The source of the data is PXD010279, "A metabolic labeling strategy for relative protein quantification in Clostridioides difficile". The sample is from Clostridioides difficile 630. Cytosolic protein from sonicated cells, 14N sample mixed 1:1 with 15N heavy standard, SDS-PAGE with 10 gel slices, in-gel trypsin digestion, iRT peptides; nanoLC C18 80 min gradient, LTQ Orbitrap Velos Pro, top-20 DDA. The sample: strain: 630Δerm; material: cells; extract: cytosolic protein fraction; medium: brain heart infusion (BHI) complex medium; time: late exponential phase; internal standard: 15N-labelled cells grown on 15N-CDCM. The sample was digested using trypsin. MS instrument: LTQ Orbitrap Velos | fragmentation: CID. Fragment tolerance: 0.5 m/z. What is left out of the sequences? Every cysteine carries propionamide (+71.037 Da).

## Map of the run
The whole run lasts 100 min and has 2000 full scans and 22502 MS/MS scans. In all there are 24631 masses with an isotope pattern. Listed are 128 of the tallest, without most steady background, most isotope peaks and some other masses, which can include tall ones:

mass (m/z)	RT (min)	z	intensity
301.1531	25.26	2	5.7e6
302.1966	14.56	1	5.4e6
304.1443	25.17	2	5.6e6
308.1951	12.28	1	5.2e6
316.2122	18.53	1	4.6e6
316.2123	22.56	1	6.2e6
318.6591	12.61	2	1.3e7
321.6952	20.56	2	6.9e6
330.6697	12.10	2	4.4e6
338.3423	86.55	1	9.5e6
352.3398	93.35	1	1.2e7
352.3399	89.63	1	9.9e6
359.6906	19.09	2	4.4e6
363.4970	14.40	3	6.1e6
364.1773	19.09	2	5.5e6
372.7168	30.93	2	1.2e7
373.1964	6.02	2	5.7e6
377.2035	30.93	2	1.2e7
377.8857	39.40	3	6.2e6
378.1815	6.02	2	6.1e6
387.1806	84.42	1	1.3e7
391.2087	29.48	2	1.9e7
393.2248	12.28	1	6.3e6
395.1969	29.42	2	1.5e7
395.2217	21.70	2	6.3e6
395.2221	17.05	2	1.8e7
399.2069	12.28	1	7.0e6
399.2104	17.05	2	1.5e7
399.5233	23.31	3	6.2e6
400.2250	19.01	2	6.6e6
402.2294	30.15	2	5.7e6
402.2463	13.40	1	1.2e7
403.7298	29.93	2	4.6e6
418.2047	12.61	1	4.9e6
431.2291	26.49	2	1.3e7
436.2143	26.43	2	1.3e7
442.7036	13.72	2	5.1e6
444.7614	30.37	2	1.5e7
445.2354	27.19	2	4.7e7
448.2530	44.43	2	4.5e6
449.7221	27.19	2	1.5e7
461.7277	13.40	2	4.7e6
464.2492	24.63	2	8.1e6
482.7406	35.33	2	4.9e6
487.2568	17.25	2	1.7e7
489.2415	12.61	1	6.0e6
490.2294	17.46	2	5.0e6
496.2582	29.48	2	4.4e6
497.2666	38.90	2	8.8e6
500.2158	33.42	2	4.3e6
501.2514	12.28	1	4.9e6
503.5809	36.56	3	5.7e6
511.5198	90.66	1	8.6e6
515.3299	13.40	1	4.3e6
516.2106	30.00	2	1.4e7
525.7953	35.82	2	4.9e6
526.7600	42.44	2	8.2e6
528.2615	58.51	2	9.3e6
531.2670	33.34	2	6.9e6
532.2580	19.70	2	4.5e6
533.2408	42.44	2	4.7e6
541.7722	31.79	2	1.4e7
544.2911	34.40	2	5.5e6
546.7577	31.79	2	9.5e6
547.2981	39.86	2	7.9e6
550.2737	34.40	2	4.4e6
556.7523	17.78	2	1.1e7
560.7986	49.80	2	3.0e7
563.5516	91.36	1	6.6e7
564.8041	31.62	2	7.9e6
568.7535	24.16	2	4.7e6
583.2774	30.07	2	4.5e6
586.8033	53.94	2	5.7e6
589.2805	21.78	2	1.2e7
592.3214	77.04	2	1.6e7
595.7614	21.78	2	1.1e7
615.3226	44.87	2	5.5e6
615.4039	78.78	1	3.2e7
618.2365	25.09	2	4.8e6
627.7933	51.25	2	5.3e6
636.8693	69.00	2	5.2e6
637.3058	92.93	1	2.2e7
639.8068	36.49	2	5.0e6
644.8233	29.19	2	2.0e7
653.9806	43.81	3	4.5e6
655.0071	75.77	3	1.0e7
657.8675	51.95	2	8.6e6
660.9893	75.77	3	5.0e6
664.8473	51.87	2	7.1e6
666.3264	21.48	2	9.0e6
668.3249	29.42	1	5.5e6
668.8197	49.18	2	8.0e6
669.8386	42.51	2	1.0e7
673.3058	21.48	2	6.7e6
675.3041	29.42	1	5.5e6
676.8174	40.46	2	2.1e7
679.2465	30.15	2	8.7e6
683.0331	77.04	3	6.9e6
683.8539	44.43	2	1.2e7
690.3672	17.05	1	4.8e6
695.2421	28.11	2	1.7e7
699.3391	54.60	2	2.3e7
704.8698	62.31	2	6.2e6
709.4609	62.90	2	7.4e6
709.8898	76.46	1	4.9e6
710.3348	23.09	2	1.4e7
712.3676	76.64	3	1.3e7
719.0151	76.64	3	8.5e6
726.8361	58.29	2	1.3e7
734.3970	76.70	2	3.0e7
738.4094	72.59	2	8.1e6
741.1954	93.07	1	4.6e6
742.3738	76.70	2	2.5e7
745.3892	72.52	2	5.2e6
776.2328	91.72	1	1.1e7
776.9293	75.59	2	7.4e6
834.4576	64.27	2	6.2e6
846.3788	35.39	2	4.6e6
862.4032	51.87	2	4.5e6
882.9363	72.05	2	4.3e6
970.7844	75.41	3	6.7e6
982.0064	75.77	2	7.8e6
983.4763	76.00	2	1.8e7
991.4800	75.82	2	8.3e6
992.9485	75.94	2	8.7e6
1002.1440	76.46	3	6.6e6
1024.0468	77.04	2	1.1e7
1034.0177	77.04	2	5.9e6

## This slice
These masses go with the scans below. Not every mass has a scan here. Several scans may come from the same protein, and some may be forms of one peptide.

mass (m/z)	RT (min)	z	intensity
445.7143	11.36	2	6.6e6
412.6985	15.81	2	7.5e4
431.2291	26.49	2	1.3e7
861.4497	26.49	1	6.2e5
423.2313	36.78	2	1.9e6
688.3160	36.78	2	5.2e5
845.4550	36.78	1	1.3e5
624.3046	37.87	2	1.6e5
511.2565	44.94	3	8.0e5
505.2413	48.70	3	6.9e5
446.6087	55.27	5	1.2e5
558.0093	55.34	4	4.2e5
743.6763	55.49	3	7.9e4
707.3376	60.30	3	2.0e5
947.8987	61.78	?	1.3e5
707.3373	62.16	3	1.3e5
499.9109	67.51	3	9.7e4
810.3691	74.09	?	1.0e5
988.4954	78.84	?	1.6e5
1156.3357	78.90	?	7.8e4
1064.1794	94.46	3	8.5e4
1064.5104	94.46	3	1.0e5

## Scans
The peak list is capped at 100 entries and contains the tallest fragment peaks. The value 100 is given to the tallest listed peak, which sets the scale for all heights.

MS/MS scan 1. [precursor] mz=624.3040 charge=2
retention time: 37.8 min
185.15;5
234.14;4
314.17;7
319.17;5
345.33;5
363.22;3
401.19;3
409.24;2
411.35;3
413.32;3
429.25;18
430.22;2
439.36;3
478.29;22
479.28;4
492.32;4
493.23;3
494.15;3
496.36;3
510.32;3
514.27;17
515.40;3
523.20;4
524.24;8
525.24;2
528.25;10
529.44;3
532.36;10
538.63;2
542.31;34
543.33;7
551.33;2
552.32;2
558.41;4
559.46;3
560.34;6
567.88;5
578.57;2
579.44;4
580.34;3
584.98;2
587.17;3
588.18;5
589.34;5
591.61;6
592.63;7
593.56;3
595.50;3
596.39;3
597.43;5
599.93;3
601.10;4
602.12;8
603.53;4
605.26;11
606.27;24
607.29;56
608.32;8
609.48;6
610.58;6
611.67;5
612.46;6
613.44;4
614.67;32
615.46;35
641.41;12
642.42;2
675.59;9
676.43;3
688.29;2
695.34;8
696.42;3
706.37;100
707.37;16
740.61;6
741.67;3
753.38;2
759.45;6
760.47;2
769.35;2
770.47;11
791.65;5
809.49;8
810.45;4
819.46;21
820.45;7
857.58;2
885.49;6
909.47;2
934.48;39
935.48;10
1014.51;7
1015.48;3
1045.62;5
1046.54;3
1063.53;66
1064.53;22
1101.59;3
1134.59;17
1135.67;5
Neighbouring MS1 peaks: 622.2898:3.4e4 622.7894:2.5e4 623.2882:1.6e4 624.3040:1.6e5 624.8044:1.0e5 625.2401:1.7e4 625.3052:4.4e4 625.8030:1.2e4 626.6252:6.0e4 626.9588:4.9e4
Peptide: IAEDIVEDESK
Probability: 99%
Next best: -
Peaks accounted for: b2+ (185.15), y2+ (234.14), b3+ (314.17), y3+ (363.22), b4+ (429.25), b4+ iso1 (430.22), y4+ (478.29), y4+ iso1 (479.28), y9++ (532.36), b5+ (542.31), b5+ iso1 (543.33), y5+ (607.29), y5+ iso1 (608.32), parent-H2O++ (615.46), b6+ (641.41), b6+ iso1 (642.42), y6+ (706.37), y6+ iso1 (707.37), b7+ (770.47), y7+ (819.46), y7+ iso1 (820.45), b8+ (885.49), y8+ (934.48), y8+ iso1 (935.48), b9+ (1014.51), b9+ iso1 (1015.48), y9+ (1063.53), y9+ iso1 (1064.53), b10+ (1101.59), y10+ (1134.59), y10+ iso1 (1135.67)

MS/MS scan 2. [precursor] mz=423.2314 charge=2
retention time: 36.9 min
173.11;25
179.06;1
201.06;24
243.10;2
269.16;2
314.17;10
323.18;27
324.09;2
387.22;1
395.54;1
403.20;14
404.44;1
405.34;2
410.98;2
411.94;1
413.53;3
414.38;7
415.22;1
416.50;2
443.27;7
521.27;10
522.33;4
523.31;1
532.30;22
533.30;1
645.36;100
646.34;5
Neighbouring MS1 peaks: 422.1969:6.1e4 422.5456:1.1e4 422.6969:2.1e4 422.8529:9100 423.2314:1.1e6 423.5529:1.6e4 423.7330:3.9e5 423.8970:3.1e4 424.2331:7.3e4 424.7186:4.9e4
Peptide: SIIEPMR
Probability: 95%
Next best: -
Peaks accounted for: a2+ (173.11), b2+ (201.06), b3+ (314.17), y5++ (323.18), y3+ (403.20), parent-H2O++ (414.38), b4+ (443.27), y4+ (532.30), y4+ iso1 (533.30), y5+ (645.36), y5+ iso1 (646.34)

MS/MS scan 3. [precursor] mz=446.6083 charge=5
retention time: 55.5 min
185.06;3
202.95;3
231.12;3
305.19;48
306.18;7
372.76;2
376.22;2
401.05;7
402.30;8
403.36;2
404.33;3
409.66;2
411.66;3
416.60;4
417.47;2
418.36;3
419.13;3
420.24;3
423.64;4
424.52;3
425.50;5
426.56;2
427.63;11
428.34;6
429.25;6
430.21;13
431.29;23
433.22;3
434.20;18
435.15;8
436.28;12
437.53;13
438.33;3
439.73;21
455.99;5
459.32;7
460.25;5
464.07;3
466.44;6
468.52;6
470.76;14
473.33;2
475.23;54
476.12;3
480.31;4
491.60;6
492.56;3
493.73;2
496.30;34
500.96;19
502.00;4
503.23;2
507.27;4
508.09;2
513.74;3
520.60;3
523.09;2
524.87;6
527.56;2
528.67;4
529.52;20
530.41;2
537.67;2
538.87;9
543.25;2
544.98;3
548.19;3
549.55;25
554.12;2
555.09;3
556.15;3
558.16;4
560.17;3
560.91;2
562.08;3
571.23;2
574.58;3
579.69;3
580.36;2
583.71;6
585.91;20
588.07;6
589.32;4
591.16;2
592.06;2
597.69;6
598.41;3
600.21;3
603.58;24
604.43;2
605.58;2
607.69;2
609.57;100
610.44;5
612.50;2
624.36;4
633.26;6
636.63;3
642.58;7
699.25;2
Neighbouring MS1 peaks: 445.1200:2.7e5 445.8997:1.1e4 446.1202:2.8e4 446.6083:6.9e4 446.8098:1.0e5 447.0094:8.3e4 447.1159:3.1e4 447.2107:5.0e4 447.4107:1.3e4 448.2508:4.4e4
Peptide: DDEVEKHM(+15.99)DIIHEM(+15.99)AVTGK
Probability: 85%
Next best: something else 15%
Peaks accounted for: b2+ (231.12), y3+ (305.19), b7++ (427.63), y5+ (475.23), y5+ iso1 (476.12), b8++ (500.96), b14+++ (585.91), b15+++ (609.57)

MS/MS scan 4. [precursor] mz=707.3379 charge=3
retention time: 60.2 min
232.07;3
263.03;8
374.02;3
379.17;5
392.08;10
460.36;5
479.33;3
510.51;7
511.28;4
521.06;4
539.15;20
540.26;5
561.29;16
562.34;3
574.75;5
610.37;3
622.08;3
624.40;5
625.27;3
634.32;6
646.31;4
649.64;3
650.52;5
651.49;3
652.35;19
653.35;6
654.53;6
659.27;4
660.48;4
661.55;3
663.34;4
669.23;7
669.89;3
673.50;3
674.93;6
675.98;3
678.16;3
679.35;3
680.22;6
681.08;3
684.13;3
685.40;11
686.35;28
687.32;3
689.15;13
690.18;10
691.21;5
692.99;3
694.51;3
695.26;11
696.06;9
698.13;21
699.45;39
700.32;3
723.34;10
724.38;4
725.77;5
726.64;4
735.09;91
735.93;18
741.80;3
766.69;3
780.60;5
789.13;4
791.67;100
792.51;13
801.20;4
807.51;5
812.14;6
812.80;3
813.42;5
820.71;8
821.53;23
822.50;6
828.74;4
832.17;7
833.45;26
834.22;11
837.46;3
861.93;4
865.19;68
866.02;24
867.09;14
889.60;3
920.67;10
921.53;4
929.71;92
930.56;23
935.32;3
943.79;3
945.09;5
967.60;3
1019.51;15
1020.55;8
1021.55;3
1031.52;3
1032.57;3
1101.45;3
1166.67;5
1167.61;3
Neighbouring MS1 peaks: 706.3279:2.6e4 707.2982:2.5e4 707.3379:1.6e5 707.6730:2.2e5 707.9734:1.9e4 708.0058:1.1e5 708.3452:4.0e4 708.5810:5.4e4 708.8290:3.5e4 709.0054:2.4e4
Peptide: DM(+15.99)EFIAYSKPDFVTIDGR
Probability: 99%
Next best: -
Peaks accounted for: y2+ (232.07), b2+ (263.03), b3+ (392.08), b4+ (539.15), b4+ iso1 (540.26), y5+ (561.29), y5+ iso1 (562.34), b5+ (652.35), b5+ iso1 (653.35), a6+ (695.26), y12++ (699.45), b6+ (723.34), b6+ iso1 (724.38), y13++ (735.09), y14++ (791.67), y7+ (807.51), y15++ (865.19), y16-H2O++ (920.67), y16++ (929.71), y9+ (1019.51), y9+ iso1 (1020.55), b9+ (1101.45)

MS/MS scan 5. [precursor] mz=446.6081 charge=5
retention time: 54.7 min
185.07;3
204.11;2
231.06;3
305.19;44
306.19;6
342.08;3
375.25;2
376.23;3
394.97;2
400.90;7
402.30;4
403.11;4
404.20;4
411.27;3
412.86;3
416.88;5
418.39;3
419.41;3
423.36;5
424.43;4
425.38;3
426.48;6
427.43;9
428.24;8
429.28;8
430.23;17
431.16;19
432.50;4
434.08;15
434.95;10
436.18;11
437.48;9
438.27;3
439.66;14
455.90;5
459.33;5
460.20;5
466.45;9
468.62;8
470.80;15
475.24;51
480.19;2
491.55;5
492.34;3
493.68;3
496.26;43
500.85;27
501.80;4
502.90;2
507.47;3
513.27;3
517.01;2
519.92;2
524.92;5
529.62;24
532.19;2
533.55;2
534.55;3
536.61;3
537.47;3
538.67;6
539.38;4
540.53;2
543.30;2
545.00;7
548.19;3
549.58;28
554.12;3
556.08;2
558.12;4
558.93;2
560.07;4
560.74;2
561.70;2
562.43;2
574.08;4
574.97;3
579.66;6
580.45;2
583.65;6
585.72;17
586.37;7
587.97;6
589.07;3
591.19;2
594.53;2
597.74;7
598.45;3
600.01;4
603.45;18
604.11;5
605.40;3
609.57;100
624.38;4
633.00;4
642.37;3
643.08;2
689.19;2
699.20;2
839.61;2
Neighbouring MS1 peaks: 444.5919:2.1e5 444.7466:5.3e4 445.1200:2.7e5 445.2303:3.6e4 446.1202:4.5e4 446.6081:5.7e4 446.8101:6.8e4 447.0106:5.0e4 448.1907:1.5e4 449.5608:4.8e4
The same precursor as scan 3. Recurring here: that scan's b2+, b7++, b8++, b15+++, y3+ and y5+.
Peptide: DDEVEKHM(+15.99)DIIHEM(+15.99)AVTGK
Probability: 98%
Next best: -
Peaks accounted for: y2+ (204.11), b2+ (231.06), y3+ (305.19), b7++ (427.43), a4+ (431.16), y5+ (475.24), b8++ (500.85), b15+++ (609.57)

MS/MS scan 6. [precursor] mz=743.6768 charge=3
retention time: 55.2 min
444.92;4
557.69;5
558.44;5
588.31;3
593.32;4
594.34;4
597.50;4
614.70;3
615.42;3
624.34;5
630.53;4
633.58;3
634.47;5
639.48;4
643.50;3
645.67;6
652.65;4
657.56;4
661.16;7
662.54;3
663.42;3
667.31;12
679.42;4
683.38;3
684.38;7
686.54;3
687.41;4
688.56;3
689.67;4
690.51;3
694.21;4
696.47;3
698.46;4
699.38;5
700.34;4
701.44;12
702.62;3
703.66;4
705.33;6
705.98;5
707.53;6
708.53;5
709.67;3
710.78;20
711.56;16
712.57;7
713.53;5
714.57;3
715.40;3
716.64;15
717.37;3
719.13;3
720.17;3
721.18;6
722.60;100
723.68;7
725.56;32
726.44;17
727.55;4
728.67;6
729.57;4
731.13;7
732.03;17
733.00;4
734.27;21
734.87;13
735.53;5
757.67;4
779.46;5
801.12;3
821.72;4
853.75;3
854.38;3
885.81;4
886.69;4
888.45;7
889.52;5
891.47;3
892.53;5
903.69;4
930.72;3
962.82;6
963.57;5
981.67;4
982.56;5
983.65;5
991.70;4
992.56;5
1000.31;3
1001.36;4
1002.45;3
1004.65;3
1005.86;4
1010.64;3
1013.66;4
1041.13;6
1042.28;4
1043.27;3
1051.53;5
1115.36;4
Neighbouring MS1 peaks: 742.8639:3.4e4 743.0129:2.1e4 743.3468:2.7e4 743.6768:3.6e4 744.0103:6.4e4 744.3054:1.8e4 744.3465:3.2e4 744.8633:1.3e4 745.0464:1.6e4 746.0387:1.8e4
Peptide: DDEVEKHM(+15.99)DIIHEM(+15.99)AVTGK
Probability: 98%
Next best: -
Peaks accounted for: b5+ (588.31), y17+++ (667.31), y7-NH3+ (734.27), y8+ (888.45), y8+ iso1 (889.52), b9+ (1115.36)

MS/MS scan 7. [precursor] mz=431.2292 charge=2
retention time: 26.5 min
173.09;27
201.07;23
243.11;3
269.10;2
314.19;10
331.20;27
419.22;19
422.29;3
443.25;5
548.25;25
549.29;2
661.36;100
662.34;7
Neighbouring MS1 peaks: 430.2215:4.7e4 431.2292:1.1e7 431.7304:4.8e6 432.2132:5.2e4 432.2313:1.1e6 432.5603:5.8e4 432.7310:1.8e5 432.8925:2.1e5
Against scan 2, the neutral mass is about 16.00 Da heavier. The peaks in common include that scan's b2+, b3+ and b4+. Shifted by that mass, divided by the ion's charge: that scan's y3+ to 419.22, y4+ to 548.25, y5+ to 661.36, y5++ to 331.20.
Peptide: SIIEPM(+15.99)R
Probability: 99%
Next best: -
Peaks accounted for: a2+ (173.09), b2+ (201.07), b3+ (314.19), y5++ (331.20), y3+ (419.22), parent-H2O++ (422.29), b4+ (443.25), y4+ (548.25), y4+ iso1 (549.29), y5+ (661.36), y5+ iso1 (662.34)

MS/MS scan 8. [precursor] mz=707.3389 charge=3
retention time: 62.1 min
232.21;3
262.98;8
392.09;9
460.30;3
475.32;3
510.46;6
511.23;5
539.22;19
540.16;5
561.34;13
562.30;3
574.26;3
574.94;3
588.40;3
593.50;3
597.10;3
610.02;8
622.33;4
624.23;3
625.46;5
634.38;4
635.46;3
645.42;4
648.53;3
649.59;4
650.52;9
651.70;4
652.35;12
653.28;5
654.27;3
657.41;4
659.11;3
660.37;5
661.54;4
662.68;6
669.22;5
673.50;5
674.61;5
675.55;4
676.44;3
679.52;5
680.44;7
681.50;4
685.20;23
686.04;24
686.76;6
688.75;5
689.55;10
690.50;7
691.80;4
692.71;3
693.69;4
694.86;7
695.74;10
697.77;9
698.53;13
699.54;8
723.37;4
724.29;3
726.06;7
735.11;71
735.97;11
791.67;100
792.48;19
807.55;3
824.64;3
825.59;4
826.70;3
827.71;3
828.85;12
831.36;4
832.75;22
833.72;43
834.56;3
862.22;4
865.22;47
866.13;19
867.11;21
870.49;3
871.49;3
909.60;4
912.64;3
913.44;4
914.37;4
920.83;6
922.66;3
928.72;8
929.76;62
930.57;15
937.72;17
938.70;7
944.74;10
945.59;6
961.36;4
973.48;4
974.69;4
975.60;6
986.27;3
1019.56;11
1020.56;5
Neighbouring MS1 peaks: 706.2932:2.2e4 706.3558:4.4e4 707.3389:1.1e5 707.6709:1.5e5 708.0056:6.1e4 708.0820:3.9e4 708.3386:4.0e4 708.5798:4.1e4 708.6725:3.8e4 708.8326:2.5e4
The same precursor as scan 4, but 2 min later. The peaks in common include that scan's y2+, y5+, y7+, y9+, y13++, y14++, y15++ and y16++.
Peptide: DM(+15.99)EFIAYSKPDFVTIDGR
Probability: 99%
Next best: -
Peaks accounted for: y2+ (232.21), b3+ (392.09), y4+ (460.30), b4+ (539.22), b4+ iso1 (540.16), y5+ (561.34), y5+ iso1 (562.30), b5+ (652.35), b5+ iso1 (653.28), y6+ (660.37), b6+ (723.37), y13++ (735.11), y14++ (791.67), y7+ (807.55), y15++ (865.22), y16++ (929.76), y9+ (1019.56), y9+ iso1 (1020.56)

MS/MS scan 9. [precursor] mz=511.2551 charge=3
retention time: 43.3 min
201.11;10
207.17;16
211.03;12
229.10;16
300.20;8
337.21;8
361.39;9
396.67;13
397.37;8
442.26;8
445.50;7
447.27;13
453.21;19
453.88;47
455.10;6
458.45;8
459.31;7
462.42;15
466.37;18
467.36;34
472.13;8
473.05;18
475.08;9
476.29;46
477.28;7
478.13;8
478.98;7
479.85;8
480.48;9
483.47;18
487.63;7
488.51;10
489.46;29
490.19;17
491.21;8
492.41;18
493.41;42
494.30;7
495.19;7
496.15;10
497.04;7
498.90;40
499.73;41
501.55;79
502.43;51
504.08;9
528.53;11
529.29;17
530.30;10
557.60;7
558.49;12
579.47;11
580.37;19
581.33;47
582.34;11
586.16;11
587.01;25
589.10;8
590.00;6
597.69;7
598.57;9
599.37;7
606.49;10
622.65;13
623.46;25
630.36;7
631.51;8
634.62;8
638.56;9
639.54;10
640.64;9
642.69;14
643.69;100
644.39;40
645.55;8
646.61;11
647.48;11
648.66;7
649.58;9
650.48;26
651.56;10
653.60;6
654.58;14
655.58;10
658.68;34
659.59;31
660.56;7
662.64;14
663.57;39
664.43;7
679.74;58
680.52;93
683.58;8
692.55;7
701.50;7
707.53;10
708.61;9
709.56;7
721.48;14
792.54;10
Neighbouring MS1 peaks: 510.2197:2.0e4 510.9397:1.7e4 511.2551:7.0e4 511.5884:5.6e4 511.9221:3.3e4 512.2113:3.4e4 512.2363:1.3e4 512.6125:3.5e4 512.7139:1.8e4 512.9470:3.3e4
Peptide: unidentified

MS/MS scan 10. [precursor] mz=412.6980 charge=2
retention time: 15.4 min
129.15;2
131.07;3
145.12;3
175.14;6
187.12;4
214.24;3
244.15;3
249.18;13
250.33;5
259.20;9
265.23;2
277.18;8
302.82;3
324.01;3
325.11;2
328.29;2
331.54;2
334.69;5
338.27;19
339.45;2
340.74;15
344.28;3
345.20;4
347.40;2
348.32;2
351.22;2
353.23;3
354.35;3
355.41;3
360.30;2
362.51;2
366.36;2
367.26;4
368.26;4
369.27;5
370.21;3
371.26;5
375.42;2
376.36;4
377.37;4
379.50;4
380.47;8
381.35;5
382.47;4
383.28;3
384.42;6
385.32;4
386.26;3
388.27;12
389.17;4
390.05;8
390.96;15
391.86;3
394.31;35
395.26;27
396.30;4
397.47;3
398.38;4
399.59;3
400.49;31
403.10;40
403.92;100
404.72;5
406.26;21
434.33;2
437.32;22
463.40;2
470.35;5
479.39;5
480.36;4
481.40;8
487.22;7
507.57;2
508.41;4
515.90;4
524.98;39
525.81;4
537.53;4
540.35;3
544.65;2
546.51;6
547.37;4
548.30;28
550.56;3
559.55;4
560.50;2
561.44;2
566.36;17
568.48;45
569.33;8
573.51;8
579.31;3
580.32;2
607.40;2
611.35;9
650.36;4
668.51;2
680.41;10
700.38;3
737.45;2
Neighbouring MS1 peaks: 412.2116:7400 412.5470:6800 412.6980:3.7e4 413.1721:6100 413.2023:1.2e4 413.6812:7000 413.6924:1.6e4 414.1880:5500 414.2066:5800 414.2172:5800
Peptide: SGNEVYR
Probability: 99%
Next best: -
Peaks accounted for: b2+ (145.12), y1+ (175.14), b3+ (259.20), y2+ (338.27), y5++ (340.74), b4+ (388.27), b4+ iso1 (389.17), parent-H2O++ (403.92), y3+ (437.32), b5+ (487.22), y4-H2O+ (548.30), y4+ (566.36), b6+ (650.36), y5+ (680.41), y6+ (737.45)

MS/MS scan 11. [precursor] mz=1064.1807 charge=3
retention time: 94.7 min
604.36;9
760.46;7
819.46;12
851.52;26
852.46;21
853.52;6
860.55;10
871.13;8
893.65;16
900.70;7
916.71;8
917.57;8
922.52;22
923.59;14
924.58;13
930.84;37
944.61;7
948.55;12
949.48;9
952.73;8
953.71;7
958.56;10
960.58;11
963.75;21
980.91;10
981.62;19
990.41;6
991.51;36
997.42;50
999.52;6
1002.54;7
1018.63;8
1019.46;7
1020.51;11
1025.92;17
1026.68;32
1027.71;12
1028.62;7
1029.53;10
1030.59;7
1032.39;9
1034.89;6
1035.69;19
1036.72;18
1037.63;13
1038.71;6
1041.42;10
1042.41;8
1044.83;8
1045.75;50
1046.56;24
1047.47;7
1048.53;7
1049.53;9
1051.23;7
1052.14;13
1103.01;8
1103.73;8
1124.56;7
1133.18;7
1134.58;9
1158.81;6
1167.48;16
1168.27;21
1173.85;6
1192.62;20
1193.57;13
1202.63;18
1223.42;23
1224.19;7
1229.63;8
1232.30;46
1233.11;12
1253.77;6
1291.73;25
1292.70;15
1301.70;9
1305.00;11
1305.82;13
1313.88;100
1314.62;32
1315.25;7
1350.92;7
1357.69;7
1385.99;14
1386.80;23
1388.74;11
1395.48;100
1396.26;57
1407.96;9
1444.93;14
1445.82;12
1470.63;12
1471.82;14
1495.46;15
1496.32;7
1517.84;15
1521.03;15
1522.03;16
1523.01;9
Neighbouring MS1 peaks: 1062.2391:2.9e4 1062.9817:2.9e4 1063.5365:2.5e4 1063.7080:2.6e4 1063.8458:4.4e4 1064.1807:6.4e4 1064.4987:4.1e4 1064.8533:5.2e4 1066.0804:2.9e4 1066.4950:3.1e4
Peptide: ISTVYYEEDEKIAEDIVEDESKLNTEK selected as M+1
Probability: 99%
Next best: -
Peaks accounted for: y5+ (604.36), y13++ (760.46), y7+ (819.46), y15++ (860.55), b15++ (893.65), y23+++ (930.84), y8+ (948.55), y8+ iso1 (949.48), y24+++ (963.75), y17++ (980.91), y25+++ (997.42), b17++ (999.52), y18++ (1045.75), y19++ (1103.01), y20++ (1167.48), y10+ (1192.62), y10+ iso1 (1193.57), y21++ (1232.30), y11+ (1291.73), y11+ iso1 (1292.70), y22++ (1313.88), b11+ (1357.69), y23++ (1395.48), y24++ (1444.93), b12+ (1470.63), y25++ (1495.46)

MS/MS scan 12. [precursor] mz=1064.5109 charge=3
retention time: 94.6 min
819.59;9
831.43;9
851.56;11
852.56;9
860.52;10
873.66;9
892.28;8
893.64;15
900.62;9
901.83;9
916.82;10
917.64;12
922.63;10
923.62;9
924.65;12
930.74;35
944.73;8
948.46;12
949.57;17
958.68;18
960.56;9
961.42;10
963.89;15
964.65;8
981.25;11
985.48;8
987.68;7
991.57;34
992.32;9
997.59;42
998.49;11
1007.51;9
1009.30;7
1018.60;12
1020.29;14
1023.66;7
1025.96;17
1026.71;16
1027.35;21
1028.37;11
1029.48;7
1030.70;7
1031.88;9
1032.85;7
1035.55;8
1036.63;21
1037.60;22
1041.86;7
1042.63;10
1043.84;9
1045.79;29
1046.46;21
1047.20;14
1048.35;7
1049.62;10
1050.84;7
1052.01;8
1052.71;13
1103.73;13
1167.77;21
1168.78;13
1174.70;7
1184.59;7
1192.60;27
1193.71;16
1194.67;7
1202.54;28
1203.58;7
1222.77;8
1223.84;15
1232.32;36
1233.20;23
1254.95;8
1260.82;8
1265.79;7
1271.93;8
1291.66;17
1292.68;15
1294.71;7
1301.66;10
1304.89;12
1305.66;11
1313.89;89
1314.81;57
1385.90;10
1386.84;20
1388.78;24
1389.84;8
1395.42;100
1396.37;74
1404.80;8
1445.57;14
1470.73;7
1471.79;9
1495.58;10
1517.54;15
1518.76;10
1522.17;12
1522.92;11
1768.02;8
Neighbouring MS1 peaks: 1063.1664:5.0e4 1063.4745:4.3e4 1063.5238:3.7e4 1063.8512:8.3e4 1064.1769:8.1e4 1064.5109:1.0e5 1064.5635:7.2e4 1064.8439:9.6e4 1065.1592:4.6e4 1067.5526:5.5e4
Peptide: ISTVYYEEDEKIAEDIVEDESKLNTEK selected as M+2
Probability: 98%
Next best: -
Peaks accounted for: y7+ (819.59), y15++ (860.52), b15++ (893.64), y23+++ (930.74), y8+ (948.46), y17++ (981.25), b8+ (985.48), y25+++ (997.59), y18++ (1045.79), y9-NH3+ (1046.46), y20++ (1167.77), y10-H2O+ (1174.70), y10+ (1192.60), y10+ iso1 (1193.71), y21++ (1232.32), y11+ (1291.66), y11+ iso1 (1292.68), y22++ (1313.89), y23++ (1395.42), y12+ (1404.80), b12+ (1470.73), b26++ (1522.17)

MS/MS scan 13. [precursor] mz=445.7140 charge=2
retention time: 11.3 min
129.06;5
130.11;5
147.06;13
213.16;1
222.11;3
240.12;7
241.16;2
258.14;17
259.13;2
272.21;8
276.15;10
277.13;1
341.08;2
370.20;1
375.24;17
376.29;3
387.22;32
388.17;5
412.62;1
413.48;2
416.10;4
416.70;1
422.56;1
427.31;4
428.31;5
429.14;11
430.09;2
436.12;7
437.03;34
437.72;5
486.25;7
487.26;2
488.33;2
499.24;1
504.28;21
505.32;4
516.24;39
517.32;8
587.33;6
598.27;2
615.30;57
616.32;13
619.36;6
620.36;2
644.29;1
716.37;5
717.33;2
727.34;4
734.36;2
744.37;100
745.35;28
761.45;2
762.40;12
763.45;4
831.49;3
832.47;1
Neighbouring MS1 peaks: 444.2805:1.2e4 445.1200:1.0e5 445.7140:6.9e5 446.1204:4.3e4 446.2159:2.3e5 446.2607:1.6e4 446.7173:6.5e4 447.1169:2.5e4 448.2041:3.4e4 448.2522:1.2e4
Peptide: RDDEVEK
Probability: 99%
Next best: -
Peaks accounted for: y1+ (147.06), y2-H2O+ (258.14), b2+ (272.21), y2+ (276.15), y3+ (375.24), y3+ iso1 (376.29), b3+ (387.22), b3+ iso1 (388.17), parent-H2O++ (437.03), y4-H2O+ (486.25), y4+ (504.28), y4+ iso1 (505.32), b4+ (516.24), b4+ iso1 (517.32), a5+ (587.33), b5+ (615.30), b5+ iso1 (616.32), y5+ (619.36), y5+ iso1 (620.36), b6-NH3+ (727.34), b6+ (744.37), b6+ iso1 (745.35)

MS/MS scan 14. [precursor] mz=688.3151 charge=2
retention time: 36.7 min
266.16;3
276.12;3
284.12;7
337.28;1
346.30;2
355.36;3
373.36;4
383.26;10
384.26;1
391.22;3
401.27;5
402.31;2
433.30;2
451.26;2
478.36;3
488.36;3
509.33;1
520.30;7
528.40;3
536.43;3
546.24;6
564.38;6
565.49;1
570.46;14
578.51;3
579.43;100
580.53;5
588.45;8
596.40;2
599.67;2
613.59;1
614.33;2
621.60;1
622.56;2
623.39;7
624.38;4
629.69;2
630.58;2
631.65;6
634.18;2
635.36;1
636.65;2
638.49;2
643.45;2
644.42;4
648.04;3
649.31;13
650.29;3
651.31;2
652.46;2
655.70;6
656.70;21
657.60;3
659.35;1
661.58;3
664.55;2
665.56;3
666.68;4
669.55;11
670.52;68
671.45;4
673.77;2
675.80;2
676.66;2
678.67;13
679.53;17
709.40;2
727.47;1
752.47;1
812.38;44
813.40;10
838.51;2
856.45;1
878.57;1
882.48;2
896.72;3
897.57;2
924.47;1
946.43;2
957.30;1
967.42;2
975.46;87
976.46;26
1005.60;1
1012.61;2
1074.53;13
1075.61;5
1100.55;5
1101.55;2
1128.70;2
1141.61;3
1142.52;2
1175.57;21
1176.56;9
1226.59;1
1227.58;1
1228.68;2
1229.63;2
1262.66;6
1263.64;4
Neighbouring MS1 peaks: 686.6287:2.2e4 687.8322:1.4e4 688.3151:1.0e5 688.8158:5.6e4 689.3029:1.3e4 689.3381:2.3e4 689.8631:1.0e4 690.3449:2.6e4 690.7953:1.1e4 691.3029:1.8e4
Peptide: ISTVYYEEDEK
Probability: 99%
Next best: -
Peaks accounted for: y2+ (276.12), b4-H2O+ (383.26), b4-H2O+ iso1 (384.26), y3+ (391.22), b4+ (401.27), y7++ (488.36), y4+ (520.30), b5+ (564.38), b5+ iso1 (565.49), y9-H2O++ (579.43), y9++ (588.45), y5+ (649.31), y5+ iso1 (650.29), parent-H2O++ (679.53), b6-H2O+ (709.40), y6+ (812.38), y6+ iso1 (813.40), y7+ (975.46), y7+ iso1 (976.46), y8+ (1074.53), y8+ iso1 (1075.61), b9+ (1100.55), b9+ iso1 (1101.55), y9+ (1175.57), y9+ iso1 (1176.56), b10+ (1229.63), y10+ (1262.66), y10+ iso1 (1263.64)

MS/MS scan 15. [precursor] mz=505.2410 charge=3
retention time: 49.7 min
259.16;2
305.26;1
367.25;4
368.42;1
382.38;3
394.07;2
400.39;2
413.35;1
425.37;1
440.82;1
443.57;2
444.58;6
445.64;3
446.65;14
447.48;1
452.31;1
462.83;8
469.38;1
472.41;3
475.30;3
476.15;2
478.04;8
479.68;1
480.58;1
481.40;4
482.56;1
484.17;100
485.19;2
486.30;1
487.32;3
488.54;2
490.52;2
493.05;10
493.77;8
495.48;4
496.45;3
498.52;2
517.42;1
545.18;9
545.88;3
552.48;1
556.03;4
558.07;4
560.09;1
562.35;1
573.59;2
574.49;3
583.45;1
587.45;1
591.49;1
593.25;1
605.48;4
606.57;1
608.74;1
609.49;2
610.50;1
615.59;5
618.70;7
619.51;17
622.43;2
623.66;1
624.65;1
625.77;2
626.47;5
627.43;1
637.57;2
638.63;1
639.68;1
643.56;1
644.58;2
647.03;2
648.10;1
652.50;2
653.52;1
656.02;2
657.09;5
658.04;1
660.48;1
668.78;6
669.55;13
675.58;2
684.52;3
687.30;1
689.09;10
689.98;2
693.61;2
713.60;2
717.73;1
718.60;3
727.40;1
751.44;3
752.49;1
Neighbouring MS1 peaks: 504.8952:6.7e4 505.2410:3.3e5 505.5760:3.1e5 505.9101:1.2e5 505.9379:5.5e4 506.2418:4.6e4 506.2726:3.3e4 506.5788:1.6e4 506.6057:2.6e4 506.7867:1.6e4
Peptide: HM(+15.99)DIIHEM(+15.99)AVTGK
Probability: 99%
Next best: -
Peaks accounted for: b7++ (446.65), y5+ (475.30), y12++ (689.09), y7+ (751.44), y7+ iso1 (752.49)

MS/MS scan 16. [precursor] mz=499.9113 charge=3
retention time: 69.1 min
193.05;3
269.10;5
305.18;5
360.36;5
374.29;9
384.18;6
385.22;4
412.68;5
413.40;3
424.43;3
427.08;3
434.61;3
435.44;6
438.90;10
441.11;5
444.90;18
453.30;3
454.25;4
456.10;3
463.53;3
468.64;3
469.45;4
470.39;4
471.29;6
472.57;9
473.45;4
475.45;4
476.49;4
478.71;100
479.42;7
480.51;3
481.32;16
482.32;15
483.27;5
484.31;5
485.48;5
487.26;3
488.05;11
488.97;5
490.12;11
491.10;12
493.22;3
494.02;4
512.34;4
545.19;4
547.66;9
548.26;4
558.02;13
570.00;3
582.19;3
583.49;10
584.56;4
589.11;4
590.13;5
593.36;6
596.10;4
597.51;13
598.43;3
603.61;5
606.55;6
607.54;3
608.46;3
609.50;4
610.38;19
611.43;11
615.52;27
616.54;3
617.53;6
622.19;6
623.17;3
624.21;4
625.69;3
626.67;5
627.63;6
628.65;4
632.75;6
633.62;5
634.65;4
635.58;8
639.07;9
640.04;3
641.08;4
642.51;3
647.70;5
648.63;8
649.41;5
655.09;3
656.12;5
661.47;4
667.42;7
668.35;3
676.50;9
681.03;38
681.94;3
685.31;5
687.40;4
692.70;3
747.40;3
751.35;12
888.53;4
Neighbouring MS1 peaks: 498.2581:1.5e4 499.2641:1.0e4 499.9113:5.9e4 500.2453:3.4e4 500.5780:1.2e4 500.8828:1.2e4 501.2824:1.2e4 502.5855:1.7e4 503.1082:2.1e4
Relative to scan 15, the neutral mass is about 15.99 Da lighter. Recurring here: scan 15's y7+. Shifted by that mass, divided by the ion's charge: that scan's b7++ to 438.90, y12++ to 681.03.
Peptide: HMDIIHEM(+15.99)AVTGK
Probability: 99%
Next best: -
Peaks accounted for: b2+ (269.10), y3+ (305.18), b6++ (374.29), b3+ (384.18), b7++ (438.90), y8++ (444.90), b9++ (547.66), y10++ (558.02), b10++ (597.51), b5+ (610.38), y11++ (615.52), b11-H2O++ (639.07), b12++ (676.50), y12++ (681.03), b6+ (747.40), y7+ (751.35)

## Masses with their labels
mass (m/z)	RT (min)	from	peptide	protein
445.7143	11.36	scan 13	RDDEVEK	Oxidative stress glutamate synthase (Q18A21)
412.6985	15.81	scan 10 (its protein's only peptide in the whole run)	SGNEVYR	YopA central domain-containing protein (Q186Y4) (rests on one peptide)
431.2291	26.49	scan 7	SIIEPM(+15.99)R	Oxidative stress glutamate synthase (Q18A21)
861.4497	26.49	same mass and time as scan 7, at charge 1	SIIEPM(+15.99)R	Oxidative stress glutamate synthase (Q18A21)
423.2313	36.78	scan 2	SIIEPMR	Oxidative stress glutamate synthase (Q18A21)
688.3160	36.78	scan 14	ISTVYYEEDEK	Oxidative stress glutamate synthase (Q18A21)
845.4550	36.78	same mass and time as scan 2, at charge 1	SIIEPMR	Oxidative stress glutamate synthase (Q18A21)
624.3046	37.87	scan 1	IAEDIVEDESK	Oxidative stress glutamate synthase (Q18A21)
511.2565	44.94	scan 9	unassigned	-
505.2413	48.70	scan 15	HM(+15.99)DIIHEM(+15.99)AVTGK	Oxidative stress glutamate synthase (Q18A21)
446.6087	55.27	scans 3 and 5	DDEVEKHM(+15.99)DIIHEM(+15.99)AVTGK	Oxidative stress glutamate synthase (Q18A21)
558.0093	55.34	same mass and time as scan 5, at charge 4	DDEVEKHM(+15.99)DIIHEM(+15.99)AVTGK	Oxidative stress glutamate synthase (Q18A21)
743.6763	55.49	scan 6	DDEVEKHM(+15.99)DIIHEM(+15.99)AVTGK	Oxidative stress glutamate synthase (Q18A21)
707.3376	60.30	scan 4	DM(+15.99)EFIAYSKPDFVTIDGR	a variant or close relative of Oxidative stress glutamate synthase (Q18A21)
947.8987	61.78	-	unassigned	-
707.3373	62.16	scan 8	DM(+15.99)EFIAYSKPDFVTIDGR	a variant or close relative of Oxidative stress glutamate synthase (Q18A21)
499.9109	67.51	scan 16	HMDIIHEM(+15.99)AVTGK	Oxidative stress glutamate synthase (Q18A21)
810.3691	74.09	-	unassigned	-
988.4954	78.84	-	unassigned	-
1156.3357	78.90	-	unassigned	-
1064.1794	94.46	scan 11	ISTVYYEEDEKIAEDIVEDESKLNTEK selected as M+1	Oxidative stress glutamate synthase (Q18A21)
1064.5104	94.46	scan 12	ISTVYYEEDEKIAEDIVEDESKLNTEK selected as M+2	Oxidative stress glutamate synthase (Q18A21)

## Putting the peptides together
- Scans 1, 2, 3, 4, 5, 6, 7, 8, 11, 12, 13, 14, 15 and 16: 8 peptides of Oxidative stress glutamate synthase (CD630_08280, Q18A21) or of its close relatives.